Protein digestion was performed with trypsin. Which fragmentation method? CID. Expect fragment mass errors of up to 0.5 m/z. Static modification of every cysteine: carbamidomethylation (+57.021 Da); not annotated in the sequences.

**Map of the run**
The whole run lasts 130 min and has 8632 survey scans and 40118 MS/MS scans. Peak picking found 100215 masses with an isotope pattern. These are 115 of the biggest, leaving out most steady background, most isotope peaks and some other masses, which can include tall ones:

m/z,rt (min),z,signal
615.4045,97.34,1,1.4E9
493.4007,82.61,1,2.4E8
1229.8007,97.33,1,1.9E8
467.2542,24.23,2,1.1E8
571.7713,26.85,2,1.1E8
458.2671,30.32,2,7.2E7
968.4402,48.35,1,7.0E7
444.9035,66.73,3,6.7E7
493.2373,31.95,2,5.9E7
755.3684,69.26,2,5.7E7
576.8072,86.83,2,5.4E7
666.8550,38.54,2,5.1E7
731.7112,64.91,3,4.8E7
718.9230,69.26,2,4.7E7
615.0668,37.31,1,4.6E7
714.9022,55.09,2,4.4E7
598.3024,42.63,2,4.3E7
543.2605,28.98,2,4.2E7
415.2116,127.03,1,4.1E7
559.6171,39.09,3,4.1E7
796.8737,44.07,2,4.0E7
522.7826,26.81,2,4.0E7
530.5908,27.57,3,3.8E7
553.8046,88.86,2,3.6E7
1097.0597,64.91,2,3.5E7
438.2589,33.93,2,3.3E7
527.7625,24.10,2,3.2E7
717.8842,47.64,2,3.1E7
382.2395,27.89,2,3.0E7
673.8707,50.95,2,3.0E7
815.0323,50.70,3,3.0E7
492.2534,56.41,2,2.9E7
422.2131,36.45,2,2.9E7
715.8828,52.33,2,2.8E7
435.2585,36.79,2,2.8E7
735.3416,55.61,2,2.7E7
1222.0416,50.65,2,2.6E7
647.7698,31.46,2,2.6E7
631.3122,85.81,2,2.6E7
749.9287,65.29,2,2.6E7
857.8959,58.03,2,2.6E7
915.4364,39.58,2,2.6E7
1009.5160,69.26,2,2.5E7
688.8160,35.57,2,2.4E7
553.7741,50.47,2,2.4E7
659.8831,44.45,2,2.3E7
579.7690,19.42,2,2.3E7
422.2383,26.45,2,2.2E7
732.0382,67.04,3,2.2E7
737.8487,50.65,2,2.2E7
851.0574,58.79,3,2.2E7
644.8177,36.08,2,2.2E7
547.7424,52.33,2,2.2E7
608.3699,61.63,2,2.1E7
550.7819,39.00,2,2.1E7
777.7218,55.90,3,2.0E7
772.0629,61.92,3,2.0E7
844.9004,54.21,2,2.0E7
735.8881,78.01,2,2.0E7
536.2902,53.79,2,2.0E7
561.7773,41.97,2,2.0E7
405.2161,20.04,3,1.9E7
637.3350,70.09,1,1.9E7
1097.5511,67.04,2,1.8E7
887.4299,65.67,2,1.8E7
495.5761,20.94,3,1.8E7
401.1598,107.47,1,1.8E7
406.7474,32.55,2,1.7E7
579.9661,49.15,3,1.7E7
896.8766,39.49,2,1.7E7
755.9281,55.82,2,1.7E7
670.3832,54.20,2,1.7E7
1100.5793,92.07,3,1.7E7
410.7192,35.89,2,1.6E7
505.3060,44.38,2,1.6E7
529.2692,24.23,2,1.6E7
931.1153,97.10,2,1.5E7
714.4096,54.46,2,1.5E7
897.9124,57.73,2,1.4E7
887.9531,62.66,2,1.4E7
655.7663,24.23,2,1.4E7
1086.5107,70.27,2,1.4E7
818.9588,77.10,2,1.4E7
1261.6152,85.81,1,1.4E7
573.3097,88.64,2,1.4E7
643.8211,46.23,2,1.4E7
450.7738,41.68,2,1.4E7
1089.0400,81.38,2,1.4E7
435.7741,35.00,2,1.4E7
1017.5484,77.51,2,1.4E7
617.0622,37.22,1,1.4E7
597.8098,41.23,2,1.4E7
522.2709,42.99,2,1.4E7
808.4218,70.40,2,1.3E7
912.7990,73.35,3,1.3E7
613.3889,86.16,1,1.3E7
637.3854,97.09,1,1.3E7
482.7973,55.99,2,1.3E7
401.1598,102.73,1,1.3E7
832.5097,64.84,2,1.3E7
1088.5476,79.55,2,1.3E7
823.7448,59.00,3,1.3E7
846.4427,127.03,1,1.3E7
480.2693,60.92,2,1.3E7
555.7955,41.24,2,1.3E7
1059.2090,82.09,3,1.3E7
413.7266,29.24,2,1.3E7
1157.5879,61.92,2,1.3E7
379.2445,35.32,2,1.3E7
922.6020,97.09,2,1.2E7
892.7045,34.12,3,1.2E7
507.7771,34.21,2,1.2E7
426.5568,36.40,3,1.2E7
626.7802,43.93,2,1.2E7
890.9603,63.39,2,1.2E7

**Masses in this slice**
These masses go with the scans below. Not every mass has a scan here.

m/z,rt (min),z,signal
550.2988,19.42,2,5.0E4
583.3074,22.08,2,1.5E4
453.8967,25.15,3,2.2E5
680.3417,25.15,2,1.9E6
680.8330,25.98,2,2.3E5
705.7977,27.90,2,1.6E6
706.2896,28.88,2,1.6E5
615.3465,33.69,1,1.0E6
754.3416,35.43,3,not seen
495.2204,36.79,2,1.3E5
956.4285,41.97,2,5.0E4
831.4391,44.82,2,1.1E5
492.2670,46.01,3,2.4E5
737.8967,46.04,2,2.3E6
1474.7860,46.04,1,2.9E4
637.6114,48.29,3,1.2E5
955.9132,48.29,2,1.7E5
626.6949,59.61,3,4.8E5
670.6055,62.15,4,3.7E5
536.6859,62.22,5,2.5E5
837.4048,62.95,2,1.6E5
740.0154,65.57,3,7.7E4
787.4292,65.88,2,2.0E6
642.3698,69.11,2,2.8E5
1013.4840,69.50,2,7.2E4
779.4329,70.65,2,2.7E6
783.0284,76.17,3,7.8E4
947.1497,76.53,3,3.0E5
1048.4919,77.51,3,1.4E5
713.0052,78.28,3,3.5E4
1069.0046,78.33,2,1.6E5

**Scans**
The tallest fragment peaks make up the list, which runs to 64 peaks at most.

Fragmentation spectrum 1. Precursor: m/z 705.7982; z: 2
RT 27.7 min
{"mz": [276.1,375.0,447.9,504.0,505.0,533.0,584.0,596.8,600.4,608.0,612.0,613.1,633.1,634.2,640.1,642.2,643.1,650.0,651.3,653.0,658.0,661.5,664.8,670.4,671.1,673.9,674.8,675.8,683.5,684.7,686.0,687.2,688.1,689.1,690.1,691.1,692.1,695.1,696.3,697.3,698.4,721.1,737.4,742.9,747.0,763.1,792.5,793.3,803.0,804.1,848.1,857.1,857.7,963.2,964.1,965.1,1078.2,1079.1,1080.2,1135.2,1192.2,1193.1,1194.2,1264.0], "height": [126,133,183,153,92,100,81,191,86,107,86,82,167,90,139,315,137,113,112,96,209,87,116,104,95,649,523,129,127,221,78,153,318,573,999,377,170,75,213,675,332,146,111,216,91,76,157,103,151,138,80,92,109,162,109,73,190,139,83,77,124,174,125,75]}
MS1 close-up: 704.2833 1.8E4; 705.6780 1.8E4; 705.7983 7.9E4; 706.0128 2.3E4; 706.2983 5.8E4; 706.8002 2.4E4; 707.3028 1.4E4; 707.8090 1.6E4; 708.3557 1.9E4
Assignments:
276.1 → y2 +EK
375.0 → y3 +V
504.0 → y4 +E
633.1 → y5 +E
690.1 → y6 +G
963.2 → y8 +CI
1078.2 → y9 +D
1192.2 → y10 +N
596.8 → y10++
447.9 → b4
608.0 → b5 +C
721.1 → b6 +I
1135.2 → b10
634.2 → y5 iso1
691.1 → y6 iso1
964.1 → y8 iso1
1079.1 → y9 iso1
Ranking:
#1 M[+15.9949]ANDCIGEEVEK (99%)

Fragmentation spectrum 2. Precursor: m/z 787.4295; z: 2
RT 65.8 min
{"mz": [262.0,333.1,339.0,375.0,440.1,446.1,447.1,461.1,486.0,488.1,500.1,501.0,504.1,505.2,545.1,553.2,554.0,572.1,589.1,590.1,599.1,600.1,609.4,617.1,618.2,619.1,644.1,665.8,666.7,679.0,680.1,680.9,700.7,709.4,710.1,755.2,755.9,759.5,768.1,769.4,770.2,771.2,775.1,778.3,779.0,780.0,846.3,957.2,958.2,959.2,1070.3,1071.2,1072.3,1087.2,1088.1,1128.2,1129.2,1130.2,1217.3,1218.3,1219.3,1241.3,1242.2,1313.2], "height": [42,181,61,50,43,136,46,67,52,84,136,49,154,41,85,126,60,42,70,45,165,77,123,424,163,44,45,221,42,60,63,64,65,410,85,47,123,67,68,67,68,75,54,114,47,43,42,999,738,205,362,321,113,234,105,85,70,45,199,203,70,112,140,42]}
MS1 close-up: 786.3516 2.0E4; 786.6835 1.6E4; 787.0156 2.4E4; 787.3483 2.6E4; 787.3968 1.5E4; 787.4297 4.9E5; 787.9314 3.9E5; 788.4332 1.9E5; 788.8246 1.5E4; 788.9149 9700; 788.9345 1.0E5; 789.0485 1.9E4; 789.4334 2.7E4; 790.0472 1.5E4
Assignments:
262.0 → y2 +DK
333.1 → y3 +A
446.1 → y4 +I
545.1 → y5 +V
644.1 → y6 +V
957.2 → y9 +PTD
1070.3 → y10 +L
1217.3 → y11 +M[+15.9949]
609.4 → y11++
665.8 → y12++ +L
709.4 → y13++ +S
504.1 → b5
617.1 → b6 +L
1128.2 → b11
1241.3 → b12 +I
339.0 → b4-H2O
486.0 → b5-H2O
599.1 → b6-H2O
589.1 → a6
778.3 → precursor-H2O++
447.1 → y4 iso1
505.2 → b5 iso1
600.1 → b6-H2O iso1
618.2 → b6 iso1
958.2 → y9 iso1
1129.2 → b11 iso1
Ranking:
#1 GVSLM[+15.9949]LPTDVVIADK (95%)

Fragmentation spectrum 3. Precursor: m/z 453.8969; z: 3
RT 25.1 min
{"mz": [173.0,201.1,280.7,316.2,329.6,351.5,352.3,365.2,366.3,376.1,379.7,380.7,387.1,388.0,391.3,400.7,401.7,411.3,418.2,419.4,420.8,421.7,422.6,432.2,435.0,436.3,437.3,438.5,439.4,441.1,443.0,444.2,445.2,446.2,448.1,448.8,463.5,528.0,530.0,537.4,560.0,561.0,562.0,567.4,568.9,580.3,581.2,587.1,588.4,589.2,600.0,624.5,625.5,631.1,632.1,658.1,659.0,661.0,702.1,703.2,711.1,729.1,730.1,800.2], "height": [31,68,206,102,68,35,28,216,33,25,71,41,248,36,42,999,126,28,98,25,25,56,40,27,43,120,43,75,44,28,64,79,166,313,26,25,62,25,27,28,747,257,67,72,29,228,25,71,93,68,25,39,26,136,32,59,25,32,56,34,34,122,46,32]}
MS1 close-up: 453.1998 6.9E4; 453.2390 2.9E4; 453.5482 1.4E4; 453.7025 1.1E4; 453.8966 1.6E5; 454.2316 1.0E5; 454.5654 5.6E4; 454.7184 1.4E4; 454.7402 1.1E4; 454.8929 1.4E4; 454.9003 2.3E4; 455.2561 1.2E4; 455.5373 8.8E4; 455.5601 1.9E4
Assignments:
560.0 → y5
280.7 → y5++
631.1 → y6 +A
316.2 → y6++
702.1 → y7 +A
387.1 → y8++ +A
436.3 → y9++ +V
580.3 → y12++ +SEA
201.1 → b2 +TV
587.1 → b6
658.1 → b7 +A
729.1 → b8 +A
365.2 → b8++
800.2 → b9 +A
400.7 → b9++
561.0 → y5 iso1
632.1 → y6 iso1
659.0 → b7 iso1
703.2 → y7 iso1
730.1 → b8 iso1
Ranking:
#1 TVSEAVAAAPDNSK (99%)

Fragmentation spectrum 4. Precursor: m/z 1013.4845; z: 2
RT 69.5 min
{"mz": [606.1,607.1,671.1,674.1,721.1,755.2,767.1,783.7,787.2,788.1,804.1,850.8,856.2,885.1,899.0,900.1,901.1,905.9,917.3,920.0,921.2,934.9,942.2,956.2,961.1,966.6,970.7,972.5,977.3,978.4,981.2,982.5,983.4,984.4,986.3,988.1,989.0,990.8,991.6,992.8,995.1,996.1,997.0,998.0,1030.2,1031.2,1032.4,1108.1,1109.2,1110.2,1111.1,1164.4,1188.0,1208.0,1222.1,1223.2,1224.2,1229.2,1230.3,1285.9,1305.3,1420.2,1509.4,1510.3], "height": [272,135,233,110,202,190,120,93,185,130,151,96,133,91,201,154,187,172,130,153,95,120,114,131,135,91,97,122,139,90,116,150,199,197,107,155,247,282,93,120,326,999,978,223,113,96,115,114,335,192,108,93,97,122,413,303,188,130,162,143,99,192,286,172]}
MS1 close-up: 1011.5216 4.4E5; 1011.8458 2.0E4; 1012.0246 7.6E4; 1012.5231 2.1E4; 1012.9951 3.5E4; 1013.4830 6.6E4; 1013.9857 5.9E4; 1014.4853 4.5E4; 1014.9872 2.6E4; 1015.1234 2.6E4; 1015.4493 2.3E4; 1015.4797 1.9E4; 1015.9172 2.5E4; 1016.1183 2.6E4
Assignments:
606.1 → y5
721.1 → y6 +D
996.1 → y8 +CD
1109.2 → y9 +I
1222.1 → y10 +L
856.2 → y14++
905.9 → y15++ +V
804.1 → b8
917.3 → b9 +L
1030.2 → b10 +I
1305.3 → b12 +CD
1420.2 → b13 +D
674.1 → b7-NH3
787.2 → b8-NH3
607.1 → y5 iso1
1110.2 → y9 iso1
1223.2 → y10 iso1
Ranking:
#1 AGSVFDNILICDDPQYAK (90%)

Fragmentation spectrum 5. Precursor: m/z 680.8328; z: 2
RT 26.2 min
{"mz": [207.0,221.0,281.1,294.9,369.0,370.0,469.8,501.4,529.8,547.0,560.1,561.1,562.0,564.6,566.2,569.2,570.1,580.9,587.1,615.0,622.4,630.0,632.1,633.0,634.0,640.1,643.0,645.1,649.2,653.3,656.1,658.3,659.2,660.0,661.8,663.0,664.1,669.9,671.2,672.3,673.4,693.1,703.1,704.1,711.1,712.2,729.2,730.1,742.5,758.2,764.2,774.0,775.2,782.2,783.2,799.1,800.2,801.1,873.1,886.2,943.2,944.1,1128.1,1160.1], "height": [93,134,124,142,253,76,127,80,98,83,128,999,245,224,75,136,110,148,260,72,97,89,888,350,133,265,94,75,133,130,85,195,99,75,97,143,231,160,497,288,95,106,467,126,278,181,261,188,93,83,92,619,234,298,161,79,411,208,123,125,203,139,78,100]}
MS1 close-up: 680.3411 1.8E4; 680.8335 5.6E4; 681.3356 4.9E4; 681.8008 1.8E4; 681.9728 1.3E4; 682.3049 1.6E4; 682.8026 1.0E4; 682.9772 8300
Against scan 3, this peptide measures about 0.98 Da heavier. Shared peaks include scan 3's b6, b8 and b9.
Assignments:
561.1 → y5
632.1 → y6 +A
703.1 → y7 +A
774.0 → y8 +A
587.1 → b6
729.2 → b8 +AA
800.2 → b9 +A
615.0 → y6-NH3
569.2 → b6-H2O
640.1 → b7-H2O
711.1 → b8-H2O
782.2 → b9-H2O
562.0 → y5 iso1
633.0 → y6 iso1
704.1 → y7 iso1
775.2 → y8 iso1
783.2 → b9-H2O iso1
801.1 → b9 iso1
Ranking:
#1 TVSEAVAAAPDN[+0.9840]SK (90%)

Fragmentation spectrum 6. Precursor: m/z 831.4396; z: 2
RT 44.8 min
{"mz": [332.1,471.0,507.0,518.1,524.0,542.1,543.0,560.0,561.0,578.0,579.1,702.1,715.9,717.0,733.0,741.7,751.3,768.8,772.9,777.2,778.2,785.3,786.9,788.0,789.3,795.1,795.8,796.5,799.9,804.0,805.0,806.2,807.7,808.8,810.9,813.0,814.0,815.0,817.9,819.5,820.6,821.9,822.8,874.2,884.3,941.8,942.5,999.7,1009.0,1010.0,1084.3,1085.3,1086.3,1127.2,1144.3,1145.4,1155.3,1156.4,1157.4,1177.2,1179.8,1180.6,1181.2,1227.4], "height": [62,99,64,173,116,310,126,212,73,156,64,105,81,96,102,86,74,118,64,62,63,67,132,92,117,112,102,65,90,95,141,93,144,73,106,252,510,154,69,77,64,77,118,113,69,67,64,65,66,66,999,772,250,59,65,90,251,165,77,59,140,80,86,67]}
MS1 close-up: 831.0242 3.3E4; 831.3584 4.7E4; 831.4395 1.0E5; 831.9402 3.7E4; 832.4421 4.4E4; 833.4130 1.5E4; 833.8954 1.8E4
Assignments:
332.1 → y3 +GQK
518.1 → y5 +SV
702.1 → y7 +AI
874.2 → y9 +TA
1084.3 → y11 +PI
1155.3 → y12 +A
507.0 → b6
578.0 → b7 +A
1144.3 → b13
560.0 → b7-H2O
561.0 → b7-H2O iso1
579.1 → b7 iso1
1085.3 → y11 iso1
1156.4 → y12 iso1
Ranking:
#1 SSSSSAAPITAAISVGQK (60%)

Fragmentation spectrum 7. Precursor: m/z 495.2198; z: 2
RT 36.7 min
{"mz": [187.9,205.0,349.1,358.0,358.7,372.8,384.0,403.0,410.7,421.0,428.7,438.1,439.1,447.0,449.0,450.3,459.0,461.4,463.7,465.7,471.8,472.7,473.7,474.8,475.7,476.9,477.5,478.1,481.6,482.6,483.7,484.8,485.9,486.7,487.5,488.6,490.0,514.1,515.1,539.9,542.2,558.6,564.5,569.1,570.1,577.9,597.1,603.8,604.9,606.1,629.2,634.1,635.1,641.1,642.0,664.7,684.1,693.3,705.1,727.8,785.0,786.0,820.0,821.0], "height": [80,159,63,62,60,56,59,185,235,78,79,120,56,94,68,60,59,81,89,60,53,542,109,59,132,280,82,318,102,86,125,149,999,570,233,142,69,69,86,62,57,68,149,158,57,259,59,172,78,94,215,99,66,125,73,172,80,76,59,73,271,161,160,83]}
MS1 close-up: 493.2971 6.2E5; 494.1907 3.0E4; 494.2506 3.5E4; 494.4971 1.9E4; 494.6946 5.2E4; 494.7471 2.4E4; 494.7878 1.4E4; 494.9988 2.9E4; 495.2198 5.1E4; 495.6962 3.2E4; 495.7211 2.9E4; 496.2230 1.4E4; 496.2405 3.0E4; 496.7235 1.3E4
Assignments: -
Ranking: no peptide assigned

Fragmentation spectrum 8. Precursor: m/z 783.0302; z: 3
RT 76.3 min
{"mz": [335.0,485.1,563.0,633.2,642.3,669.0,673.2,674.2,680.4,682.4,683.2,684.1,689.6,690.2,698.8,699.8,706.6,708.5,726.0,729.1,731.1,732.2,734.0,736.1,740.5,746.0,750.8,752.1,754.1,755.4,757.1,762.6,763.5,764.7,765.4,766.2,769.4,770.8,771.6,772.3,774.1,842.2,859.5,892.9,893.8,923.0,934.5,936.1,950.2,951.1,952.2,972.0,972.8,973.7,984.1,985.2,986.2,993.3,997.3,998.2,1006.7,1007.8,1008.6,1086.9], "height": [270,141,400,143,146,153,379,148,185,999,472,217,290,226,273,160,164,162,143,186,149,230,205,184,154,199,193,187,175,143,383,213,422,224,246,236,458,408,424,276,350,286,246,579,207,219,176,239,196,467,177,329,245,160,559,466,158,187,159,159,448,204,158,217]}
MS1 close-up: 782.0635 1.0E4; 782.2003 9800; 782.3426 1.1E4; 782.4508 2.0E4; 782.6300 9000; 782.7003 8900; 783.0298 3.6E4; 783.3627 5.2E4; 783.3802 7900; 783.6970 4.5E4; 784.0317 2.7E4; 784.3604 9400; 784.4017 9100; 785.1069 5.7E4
Assignments:
335.0 → y2 +CR
563.0 → y4 +DI
951.1 → y7 +ECV
682.4 → y11++
984.1 → b8
642.3 → b11++ +PTT
698.8 → b12++ +I
763.5 → b13++ +E
892.9 → b15++ +CV
950.2 → b16++ +D
1006.7 → b17++ +I
1086.9 → b18++ +C
952.2 → y7 iso1
Ranking:
#1 N[+0.9840]NHDIFEIPTTIECVDICR (30%)
#2 NN[+0.9840]HDIFEIPTTIECVDICR (20%)
Same sequence; the site is what is uncertain.

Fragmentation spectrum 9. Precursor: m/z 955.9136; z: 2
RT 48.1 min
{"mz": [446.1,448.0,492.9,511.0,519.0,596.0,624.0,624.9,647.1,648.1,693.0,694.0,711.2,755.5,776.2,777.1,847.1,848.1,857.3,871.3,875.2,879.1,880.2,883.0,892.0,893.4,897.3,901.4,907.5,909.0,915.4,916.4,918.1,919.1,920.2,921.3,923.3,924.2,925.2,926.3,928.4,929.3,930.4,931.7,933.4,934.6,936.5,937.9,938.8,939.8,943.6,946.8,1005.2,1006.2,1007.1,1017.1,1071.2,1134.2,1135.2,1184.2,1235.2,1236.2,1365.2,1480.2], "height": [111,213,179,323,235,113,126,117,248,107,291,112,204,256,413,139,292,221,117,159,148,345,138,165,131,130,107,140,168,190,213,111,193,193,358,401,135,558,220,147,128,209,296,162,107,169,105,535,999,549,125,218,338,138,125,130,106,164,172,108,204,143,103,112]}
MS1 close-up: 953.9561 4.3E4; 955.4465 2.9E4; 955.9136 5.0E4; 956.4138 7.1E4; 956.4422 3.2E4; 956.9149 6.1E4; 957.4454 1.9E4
Assignments:
448.0 → y3 +WSR
519.0 → y4 +A
647.1 → y5 +Q
776.2 → y6 +E
847.1 → y7 +A
918.1 → y8 +A
1005.2 → y9 +S
1134.2 → y10 +E
777.1 → b7
1135.2 → b11
946.8 → precursor-H2O++
1006.2 → y9 iso1
Ranking:
#1 M[+15.9949]GLNDETESAAEQAWSR (99%)

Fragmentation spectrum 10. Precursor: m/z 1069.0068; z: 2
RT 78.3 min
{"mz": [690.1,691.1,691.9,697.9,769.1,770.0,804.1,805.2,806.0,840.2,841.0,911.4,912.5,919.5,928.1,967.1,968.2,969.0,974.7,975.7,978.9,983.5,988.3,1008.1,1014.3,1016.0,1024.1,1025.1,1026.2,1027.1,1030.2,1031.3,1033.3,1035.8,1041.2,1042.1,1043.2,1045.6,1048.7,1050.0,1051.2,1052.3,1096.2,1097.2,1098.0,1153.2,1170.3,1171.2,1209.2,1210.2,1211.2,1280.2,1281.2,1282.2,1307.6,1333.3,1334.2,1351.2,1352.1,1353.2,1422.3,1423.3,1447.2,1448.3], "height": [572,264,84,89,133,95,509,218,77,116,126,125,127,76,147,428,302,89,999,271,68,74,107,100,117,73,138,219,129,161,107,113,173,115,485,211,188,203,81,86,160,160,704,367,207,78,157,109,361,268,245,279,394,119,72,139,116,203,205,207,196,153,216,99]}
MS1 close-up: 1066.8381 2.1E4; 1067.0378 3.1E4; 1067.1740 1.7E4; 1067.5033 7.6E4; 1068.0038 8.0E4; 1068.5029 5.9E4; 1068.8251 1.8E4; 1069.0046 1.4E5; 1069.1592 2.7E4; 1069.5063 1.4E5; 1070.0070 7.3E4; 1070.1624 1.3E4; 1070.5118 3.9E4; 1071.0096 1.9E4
Assignments:
690.1 → y6
804.1 → y7 +N
967.1 → y8 +Y
1096.2 → y9 +E
1209.2 → y10 +L
1280.2 → y11 +A
1351.2 → y12 +A
1422.3 → y13 +A
983.5 → y17++
928.1 → b9
1041.2 → b10 +L
1170.3 → b11 +E
1333.3 → b12 +Y
1447.2 → b13 +N
697.9 → b6-NH3
769.1 → b7-NH3
840.2 → b8-NH3
1024.1 → b10-NH3
1153.2 → b11-NH3
691.1 → y6 iso1
805.2 → y7 iso1
968.2 → y8 iso1
1042.1 → b10 iso1
1097.2 → y9 iso1
1171.2 → b11 iso1
1210.2 → y10 iso1
1334.2 → b12 iso1
1352.1 → y12 iso1
1423.3 → y13 iso1
1448.3 → b13 iso1
Ranking:
#1 GIDENWAAALEYNPEAFAR (99%)

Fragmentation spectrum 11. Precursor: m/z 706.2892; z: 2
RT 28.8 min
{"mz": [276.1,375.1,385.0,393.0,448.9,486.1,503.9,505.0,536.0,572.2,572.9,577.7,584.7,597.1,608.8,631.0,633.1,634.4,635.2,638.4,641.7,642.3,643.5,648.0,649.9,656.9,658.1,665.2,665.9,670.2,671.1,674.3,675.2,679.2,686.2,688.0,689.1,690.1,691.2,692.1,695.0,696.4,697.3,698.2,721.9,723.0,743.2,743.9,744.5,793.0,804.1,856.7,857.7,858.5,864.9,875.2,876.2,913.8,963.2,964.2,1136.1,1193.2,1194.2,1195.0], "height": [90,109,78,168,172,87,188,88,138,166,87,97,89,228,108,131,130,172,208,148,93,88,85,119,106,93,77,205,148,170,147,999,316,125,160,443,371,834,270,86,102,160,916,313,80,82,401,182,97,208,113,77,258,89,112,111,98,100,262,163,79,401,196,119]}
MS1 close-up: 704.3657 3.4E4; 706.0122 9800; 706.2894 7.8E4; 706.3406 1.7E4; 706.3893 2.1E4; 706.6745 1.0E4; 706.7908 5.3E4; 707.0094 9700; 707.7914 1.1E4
Relative to scan 1, this peptide measures about 0.98 Da heavier. Recurring here: scan 1's y2, y3, y4, y5, y6, y8 and y10++.
Assignments:
276.1 → y2 +EK
375.1 → y3 +V
503.9 → y4 +E
633.1 → y5 +E
690.1 → y6 +G
963.2 → y8 +CI
1193.2 → y10 +N[+0.9840]D
597.1 → y10++
448.9 → b4
608.8 → b5 +C
721.9 → b6 +I
1136.1 → b10
697.3 → precursor-H2O++
691.2 → y6 iso1
964.2 → y8 iso1
1194.2 → y10 iso1
Ranking:
#1 M[+15.9949]AN[+0.9840]DCIGEEVEK (95%)

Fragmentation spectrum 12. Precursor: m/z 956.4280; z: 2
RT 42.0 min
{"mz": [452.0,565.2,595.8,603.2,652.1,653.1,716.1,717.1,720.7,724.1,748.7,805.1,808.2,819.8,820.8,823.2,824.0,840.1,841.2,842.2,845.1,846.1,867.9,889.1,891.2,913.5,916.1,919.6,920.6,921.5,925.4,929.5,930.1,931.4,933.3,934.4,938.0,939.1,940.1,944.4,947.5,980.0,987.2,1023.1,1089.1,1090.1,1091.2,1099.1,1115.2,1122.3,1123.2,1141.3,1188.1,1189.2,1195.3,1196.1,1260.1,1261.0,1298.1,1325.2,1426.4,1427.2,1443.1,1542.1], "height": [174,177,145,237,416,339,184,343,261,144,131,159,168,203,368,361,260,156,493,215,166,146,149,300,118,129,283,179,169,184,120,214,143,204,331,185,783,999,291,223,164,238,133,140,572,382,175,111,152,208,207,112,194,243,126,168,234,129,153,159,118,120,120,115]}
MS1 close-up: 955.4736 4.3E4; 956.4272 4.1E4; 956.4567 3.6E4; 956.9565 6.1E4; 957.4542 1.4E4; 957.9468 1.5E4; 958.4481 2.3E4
Assignments:
452.0 → y4
565.2 → y5 +L
652.1 → y6 +S
808.2 → y8 +GV
820.8 → y16++
947.5 → precursor-H2O++
Ranking:
#1 DGVVSSADDEEGVSLGTM[+15.9949]K (90%)

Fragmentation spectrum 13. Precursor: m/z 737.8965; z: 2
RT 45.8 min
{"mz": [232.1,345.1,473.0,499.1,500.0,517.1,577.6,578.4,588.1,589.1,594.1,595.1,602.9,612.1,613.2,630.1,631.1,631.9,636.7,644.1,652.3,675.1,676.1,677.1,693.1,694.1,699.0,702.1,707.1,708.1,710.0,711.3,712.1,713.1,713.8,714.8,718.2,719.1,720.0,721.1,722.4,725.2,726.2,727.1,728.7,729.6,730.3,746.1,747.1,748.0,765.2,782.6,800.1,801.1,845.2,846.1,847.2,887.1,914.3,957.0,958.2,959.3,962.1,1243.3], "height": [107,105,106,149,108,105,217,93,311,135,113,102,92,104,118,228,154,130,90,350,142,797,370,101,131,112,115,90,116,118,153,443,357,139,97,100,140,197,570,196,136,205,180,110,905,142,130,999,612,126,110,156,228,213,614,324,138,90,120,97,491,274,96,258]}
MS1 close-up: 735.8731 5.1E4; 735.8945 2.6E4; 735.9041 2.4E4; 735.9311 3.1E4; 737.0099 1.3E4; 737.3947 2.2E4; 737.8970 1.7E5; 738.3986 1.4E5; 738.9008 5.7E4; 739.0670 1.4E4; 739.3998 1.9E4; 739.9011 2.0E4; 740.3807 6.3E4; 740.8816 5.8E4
Assignments:
345.1 → y3 +IGR
473.0 → y4 +Q
588.1 → y5 +D
675.1 → y6 +S
746.1 → y7 +A
845.2 → y8 +V
958.2 → y9 +L
636.7 → y12++ +SNL
517.1 → b5
630.1 → b6 +L
800.1 → b8 +VA
887.1 → b9 +S
1243.3 → b12 +DQI
499.1 → b5-H2O
612.1 → b6-H2O
728.7 → precursor-H2O++
589.1 → y5 iso1
676.1 → y6 iso1
747.1 → y7 iso1
846.1 → y8 iso1
959.3 → y9 iso1
Ranking:
#1 TTSNLLVASDQIGR (99%)

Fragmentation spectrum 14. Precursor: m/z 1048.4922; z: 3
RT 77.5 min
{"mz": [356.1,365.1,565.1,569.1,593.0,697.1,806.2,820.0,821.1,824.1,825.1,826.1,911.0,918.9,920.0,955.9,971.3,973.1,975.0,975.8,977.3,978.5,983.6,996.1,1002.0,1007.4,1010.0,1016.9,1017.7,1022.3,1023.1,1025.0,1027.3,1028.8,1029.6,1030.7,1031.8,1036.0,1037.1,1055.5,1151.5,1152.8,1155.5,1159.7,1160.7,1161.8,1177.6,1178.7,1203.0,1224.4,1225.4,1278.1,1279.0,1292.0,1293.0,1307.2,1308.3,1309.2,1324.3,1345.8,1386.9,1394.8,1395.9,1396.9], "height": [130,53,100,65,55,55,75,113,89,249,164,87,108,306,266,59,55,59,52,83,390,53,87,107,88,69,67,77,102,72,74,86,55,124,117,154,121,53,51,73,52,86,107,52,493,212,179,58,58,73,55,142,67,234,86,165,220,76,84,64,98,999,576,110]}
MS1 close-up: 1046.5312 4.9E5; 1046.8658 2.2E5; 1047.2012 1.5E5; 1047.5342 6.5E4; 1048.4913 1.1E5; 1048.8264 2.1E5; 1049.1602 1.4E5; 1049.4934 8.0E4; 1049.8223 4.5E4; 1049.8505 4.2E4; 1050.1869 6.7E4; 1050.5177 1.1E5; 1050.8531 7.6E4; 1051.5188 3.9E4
Assignments:
569.1 → y5
697.1 → y6 +Q
918.9 → y15++
975.8 → y16++ +L
1160.7 → y20++
824.1 → b9
1394.8 → b26++
1016.9 → y17-H2O++
806.2 → b9-H2O
356.1 → y3 or b8++
825.1 → b9 iso1
Ranking:
#1 APIGVGDTIPDGTLPYFDENDQMQNVSIH (90%)

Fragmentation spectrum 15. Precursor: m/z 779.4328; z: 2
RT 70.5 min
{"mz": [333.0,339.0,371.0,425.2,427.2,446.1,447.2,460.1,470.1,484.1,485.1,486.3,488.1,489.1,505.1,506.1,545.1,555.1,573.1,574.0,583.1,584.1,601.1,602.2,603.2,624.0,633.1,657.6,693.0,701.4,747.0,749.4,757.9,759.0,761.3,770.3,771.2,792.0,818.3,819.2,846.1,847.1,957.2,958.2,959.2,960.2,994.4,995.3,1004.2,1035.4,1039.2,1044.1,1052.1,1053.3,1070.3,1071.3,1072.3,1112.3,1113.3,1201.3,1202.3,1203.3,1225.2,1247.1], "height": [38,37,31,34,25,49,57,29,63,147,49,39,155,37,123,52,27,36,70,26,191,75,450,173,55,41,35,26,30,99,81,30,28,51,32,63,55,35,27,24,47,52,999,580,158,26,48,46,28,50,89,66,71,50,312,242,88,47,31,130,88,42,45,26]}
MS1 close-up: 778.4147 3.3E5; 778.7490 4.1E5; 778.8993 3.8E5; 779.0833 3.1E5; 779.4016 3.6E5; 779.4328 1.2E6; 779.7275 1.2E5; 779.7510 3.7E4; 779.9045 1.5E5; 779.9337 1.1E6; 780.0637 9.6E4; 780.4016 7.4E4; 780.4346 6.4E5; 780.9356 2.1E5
Compared with scan 2, this peptide measures about 15.99 Da lighter. Shared peaks include that scan's y3, y4, y5, y9 and y10. Moved by the same mass, divided by the ion's charge: that scan's b5 to 488.1, b6 to 601.1, b11 to 1112.3, y11 to 1201.3, y13++ to 701.4.
Assignments:
333.0 → y3 +ADK
446.1 → y4 +I
545.1 → y5 +V
759.0 → y7 +DV
957.2 → y9 +PT
1070.3 → y10 +L
1201.3 → y11 +M
701.4 → y13++ +SL
488.1 → b5
601.1 → b6 +L
1112.3 → b11
339.0 → b4-H2O
583.1 → b6-H2O
460.1 → a5
573.1 → a6
489.1 → b5 iso1
584.1 → b6-H2O iso1
602.2 → b6 iso1
958.2 → y9 iso1
1071.3 → y10 iso1
1113.3 → b11 iso1
1202.3 → y11 iso1
Ranking:
#1 GVSLMLPTDVVIADK (98%)

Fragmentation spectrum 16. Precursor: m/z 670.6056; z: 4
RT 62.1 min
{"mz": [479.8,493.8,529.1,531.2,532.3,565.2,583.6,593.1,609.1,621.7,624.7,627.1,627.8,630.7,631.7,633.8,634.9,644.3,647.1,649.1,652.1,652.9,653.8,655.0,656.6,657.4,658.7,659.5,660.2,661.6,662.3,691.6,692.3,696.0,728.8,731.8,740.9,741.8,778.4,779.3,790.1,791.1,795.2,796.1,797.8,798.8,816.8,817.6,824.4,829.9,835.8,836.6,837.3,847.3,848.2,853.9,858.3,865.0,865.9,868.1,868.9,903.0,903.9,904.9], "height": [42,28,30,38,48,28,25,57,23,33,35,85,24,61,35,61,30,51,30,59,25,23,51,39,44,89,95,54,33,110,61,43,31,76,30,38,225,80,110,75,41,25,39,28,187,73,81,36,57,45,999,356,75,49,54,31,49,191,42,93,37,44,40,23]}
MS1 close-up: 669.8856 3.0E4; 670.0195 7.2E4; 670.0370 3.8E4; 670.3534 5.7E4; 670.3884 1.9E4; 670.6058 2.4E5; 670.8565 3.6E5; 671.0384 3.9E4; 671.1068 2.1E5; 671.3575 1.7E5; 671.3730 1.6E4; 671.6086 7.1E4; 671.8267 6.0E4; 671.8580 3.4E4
Assignments:
797.8 → y14++
740.9 → y19+++
778.4 → y20+++ +L
816.8 → y21+++ +D
835.8 → y22+++ +G
865.0 → y23+++ +S
Ranking:
#1 SSGDLFHELVLSKPHEISNISLEK (99%)

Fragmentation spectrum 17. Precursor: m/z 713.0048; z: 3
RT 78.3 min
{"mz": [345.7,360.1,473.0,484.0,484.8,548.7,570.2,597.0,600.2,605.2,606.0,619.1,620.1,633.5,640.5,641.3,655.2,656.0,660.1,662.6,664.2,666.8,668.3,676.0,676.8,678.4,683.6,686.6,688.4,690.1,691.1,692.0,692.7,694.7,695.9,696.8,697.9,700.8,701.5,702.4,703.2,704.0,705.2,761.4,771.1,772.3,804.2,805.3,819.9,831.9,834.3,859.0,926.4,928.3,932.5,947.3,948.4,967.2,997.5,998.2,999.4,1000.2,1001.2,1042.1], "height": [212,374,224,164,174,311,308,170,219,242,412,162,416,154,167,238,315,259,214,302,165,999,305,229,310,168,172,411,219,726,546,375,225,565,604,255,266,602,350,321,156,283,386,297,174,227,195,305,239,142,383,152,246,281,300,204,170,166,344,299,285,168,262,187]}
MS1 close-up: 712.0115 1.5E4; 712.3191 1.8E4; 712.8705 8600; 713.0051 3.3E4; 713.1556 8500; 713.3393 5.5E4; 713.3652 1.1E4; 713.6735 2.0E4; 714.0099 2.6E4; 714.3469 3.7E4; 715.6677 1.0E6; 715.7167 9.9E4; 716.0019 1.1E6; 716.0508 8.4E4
Assignments:
345.7 → y6++
548.7 → y9++ +EYN
605.2 → y10++ +L
676.8 → y12++ +AA
805.3 → y14++ +WA
926.4 → y16++ +EN
928.3 → b9
Ranking:
#1 GIDENWAAALEYNPEAFAR (99%)

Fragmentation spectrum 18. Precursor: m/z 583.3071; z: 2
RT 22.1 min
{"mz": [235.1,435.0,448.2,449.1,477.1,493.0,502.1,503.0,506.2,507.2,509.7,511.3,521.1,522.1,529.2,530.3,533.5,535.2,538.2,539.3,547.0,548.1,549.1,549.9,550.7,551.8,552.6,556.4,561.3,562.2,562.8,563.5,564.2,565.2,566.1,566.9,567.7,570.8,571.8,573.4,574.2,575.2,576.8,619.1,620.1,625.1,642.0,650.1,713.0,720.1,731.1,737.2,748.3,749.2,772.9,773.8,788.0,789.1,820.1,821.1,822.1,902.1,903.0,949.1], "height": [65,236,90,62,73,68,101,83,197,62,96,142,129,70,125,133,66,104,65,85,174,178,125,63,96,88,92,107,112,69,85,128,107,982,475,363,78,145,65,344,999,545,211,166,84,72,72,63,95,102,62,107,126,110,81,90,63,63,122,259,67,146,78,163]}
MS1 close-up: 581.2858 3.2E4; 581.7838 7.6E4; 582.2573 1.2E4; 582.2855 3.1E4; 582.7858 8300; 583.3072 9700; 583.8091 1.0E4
Assignments:
435.0 → y5
506.2 → y6 +A
619.1 → y7 +I
720.1 → y8 +T
821.1 → y9 +T
511.3 → y11++ +TV
547.0 → b6
731.1 → b8 +IA
788.0 → b9 +G
529.2 → b6-H2O
642.0 → b7-H2O
574.2 → precursor-H2O++
507.2 → y6 iso1
620.1 → y7 iso1
822.1 → y9 iso1
Ranking:
#1 SGTVTTIAGGSSK (99%)

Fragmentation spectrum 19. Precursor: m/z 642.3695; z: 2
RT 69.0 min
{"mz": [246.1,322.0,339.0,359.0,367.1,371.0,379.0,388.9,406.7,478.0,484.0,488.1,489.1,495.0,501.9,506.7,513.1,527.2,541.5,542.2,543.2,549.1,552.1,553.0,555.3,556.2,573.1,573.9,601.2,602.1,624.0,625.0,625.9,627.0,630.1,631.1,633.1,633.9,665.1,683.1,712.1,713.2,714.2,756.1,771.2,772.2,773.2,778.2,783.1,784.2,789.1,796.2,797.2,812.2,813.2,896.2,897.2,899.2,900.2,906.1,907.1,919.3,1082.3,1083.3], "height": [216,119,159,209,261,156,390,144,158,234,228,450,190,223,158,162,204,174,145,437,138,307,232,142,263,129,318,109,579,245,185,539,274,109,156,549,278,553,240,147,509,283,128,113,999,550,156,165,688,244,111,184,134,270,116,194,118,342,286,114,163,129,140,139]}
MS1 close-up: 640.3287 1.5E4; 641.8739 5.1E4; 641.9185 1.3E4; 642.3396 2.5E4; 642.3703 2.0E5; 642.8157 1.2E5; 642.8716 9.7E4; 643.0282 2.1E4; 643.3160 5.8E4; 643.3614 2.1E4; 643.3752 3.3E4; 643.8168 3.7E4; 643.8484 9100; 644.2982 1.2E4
Assignments:
246.1 → y2 +AR
359.0 → y3 +L
488.1 → y4 +E
601.2 → y5 +L
771.2 → y7 +GL
899.2 → y8 +Q
506.7 → y9++ +L
542.2 → y10++ +A
513.1 → b5
683.1 → b7 +GL
796.2 → b8 +L
367.1 → b4-H2O
495.0 → b5-H2O
552.1 → b6-H2O
665.1 → b7-H2O
778.2 → b8-H2O
633.1 → precursor-H2O++
489.1 → y4 iso1
602.1 → y5 iso1
772.2 → y7 iso1
Ranking:
#1 EAALQGLLELAR (99%)

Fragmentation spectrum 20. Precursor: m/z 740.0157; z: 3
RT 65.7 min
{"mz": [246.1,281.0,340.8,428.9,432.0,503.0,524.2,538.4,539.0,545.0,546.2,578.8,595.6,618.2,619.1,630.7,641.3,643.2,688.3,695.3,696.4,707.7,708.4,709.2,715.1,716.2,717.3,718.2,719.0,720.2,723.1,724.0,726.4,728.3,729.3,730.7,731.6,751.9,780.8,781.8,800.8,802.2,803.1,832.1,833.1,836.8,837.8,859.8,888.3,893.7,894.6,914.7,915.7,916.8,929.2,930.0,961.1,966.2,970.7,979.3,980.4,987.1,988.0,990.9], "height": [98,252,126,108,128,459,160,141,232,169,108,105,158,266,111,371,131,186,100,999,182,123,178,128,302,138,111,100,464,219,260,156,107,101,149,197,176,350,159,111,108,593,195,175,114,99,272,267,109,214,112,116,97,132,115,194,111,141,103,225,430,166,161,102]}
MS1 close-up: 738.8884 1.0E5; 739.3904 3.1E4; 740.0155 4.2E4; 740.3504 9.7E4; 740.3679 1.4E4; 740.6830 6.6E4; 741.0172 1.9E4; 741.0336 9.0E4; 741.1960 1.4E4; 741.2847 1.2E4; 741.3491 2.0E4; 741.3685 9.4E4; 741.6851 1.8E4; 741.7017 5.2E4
Assignments:
246.1 → y2 +AR
432.0 → y4 +AD
545.0 → y5 +I
715.1 → y7 +GL
802.2 → y8 +S
800.8 → y15++
618.2 → b5
643.2 → b11++
751.9 → b13++ +MS
780.8 → b14++ +G
893.7 → b16++ +LI
929.2 → b17++ +A
987.1 → b18++ +D
503.0 → b4 or y10++
979.3 → y18++ or b8-H2O
619.1 → b5 iso1
716.2 → y7 iso1
803.1 → y8 iso1
Ranking:
#1 IM[+15.9949]EIDEHIGCAMSGLIADAR (99%)

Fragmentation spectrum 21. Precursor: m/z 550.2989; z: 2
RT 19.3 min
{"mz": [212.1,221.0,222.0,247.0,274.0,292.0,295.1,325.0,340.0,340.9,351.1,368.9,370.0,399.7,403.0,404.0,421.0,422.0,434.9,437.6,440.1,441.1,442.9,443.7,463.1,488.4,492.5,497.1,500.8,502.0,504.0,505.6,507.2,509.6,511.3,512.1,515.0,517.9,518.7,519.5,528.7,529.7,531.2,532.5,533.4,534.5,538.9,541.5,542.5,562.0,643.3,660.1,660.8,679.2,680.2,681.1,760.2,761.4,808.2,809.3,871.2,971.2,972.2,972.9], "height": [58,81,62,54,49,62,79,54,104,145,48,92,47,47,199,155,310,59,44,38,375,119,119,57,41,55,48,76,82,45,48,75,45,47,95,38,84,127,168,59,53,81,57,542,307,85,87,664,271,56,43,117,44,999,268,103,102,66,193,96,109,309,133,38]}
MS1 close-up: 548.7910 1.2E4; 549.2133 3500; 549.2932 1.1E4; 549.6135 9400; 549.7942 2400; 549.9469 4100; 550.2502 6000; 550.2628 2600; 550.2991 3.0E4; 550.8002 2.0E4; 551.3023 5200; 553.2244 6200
Assignments:
440.1 → y4
511.3 → y5 +A
679.2 → y7 +PA
340.0 → y7++
808.2 → y8 +E
971.2 → y9 +Y
292.0 → b2 +KY
421.0 → b3 +E
517.9 → b4 +P
660.1 → b6 +AA
325.0 → y3-H2O
274.0 → b2-H2O
403.0 → b3-H2O
541.5 → precursor-H2O++
441.1 → y4 iso1
512.1 → y5 iso1
680.2 → y7 iso1
809.3 → y8 iso1
972.2 → y9 iso1
Ranking:
#1 KYEPAAPPAR (99%)

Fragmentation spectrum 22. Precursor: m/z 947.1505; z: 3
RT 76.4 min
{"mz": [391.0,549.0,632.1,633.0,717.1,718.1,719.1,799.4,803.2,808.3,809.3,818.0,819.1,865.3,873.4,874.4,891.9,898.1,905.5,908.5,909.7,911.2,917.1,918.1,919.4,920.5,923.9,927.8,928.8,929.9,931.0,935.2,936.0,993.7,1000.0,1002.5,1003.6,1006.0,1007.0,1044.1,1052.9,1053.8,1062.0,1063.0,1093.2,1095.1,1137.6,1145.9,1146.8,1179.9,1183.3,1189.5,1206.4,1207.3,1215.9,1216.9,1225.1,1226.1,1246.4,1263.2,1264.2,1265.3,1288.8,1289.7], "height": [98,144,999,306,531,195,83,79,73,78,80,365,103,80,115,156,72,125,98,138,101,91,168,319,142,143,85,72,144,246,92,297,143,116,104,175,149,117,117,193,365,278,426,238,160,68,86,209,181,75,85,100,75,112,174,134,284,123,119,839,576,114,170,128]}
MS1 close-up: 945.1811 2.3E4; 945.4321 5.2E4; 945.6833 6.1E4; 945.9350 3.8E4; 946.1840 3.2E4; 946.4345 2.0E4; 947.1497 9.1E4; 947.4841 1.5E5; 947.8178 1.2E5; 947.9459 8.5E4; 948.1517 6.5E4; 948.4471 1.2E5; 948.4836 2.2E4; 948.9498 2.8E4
Assignments:
391.0 → y3 +KDE
549.0 → y5 +SA
717.1 → y7 +PA
818.0 → y8 +T
1093.2 → y11 +SST
1206.4 → y12 +L
935.2 → b8
1062.0 → b19++
1145.9 → b21++ +PA
1189.5 → b22++ +S
1225.1 → b23++ +A
1288.8 → b24++ +K
898.1 → b25+++ +D
918.1 → b8-NH3
808.3 → b14-H2O++
908.5 → b16-H2O++
1002.5 → b18-H2O++
1052.9 → b19-H2O++
718.1 → y7 iso1
819.1 → y8 iso1
936.0 → b8 iso1
Ranking:
#1 IDHLQSQINELQTLLSSTTPASAKDE (90%)

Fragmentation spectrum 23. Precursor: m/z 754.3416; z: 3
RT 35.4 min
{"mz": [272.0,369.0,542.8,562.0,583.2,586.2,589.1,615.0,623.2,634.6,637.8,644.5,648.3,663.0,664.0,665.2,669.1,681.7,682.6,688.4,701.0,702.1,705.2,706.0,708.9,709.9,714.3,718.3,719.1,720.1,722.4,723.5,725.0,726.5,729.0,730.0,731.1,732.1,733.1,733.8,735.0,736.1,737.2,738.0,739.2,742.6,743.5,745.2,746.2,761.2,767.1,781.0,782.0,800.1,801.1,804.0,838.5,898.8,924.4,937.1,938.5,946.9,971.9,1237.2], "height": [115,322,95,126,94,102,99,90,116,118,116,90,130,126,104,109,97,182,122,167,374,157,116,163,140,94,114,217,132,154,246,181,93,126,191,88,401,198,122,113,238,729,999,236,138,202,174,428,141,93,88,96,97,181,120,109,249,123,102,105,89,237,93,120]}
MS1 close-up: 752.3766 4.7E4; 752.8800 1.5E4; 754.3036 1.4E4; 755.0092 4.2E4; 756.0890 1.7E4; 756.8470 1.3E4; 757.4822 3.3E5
Assignments:
272.0 → y2 +PR
369.0 → y3 +P
586.2 → y5 +GC
701.0 → y6 +D
800.1 → y7 +V
665.2 → y13++
898.8 → y18++
681.7 → b14++
731.1 → b15++ +V
781.0 → b16++ +V
838.5 → b17++ +D
946.9 → b19++ +GC
720.1 → b7-H2O
702.1 → y6 iso1
801.1 → y7 iso1
Ranking:
#1 VTTYGESHGGGVGCVVDGCPPR (90%)

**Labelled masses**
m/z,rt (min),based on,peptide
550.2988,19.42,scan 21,KYEPAAPPAR
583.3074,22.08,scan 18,SGTVTTIAGGSSK
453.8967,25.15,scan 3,TVSEAVAAAPDNSK
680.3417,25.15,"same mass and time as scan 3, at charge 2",TVSEAVAAAPDNSK
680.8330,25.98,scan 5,TVSEAVAAAPDN[+0.9840]SK
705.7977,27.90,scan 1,M[+15.9949]ANDCIGEEVEK
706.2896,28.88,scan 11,M[+15.9949]AN[+0.9840]DCIGEEVEK
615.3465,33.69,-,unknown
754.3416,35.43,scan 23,VTTYGESHGGGVGCVVDGCPPR
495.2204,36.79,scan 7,unknown
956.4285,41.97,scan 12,DGVVSSADDEEGVSLGTM[+15.9949]K
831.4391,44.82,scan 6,SSSSSAAPITAAISVGQK (uncertain)
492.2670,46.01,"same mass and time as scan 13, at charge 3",TTSNLLVASDQIGR
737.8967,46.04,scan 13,TTSNLLVASDQIGR
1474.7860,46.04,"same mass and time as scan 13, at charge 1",TTSNLLVASDQIGR
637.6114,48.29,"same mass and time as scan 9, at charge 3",M[+15.9949]GLNDETESAAEQAWSR
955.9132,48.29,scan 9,M[+15.9949]GLNDETESAAEQAWSR
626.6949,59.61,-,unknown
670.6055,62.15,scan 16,SSGDLFHELVLSKPHEISNISLEK
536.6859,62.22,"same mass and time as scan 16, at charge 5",SSGDLFHELVLSKPHEISNISLEK
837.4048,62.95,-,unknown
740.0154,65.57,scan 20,IM[+15.9949]EIDEHIGCAMSGLIADAR
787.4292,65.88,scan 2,GVSLM[+15.9949]LPTDVVIADK
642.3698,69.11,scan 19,EAALQGLLELAR
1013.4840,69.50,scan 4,AGSVFDNILICDDPQYAK
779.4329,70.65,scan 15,GVSLMLPTDVVIADK
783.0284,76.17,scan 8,N[+0.9840]NHDIFEIPTTIECVDICR (only a guess)
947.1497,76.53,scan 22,IDHLQSQINELQTLLSSTTPASAKDE
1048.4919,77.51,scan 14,APIGVGDTIPDGTLPYFDENDQMQNVSIH
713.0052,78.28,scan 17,GIDENWAAALEYNPEAFAR
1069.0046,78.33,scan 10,GIDENWAAALEYNPEAFAR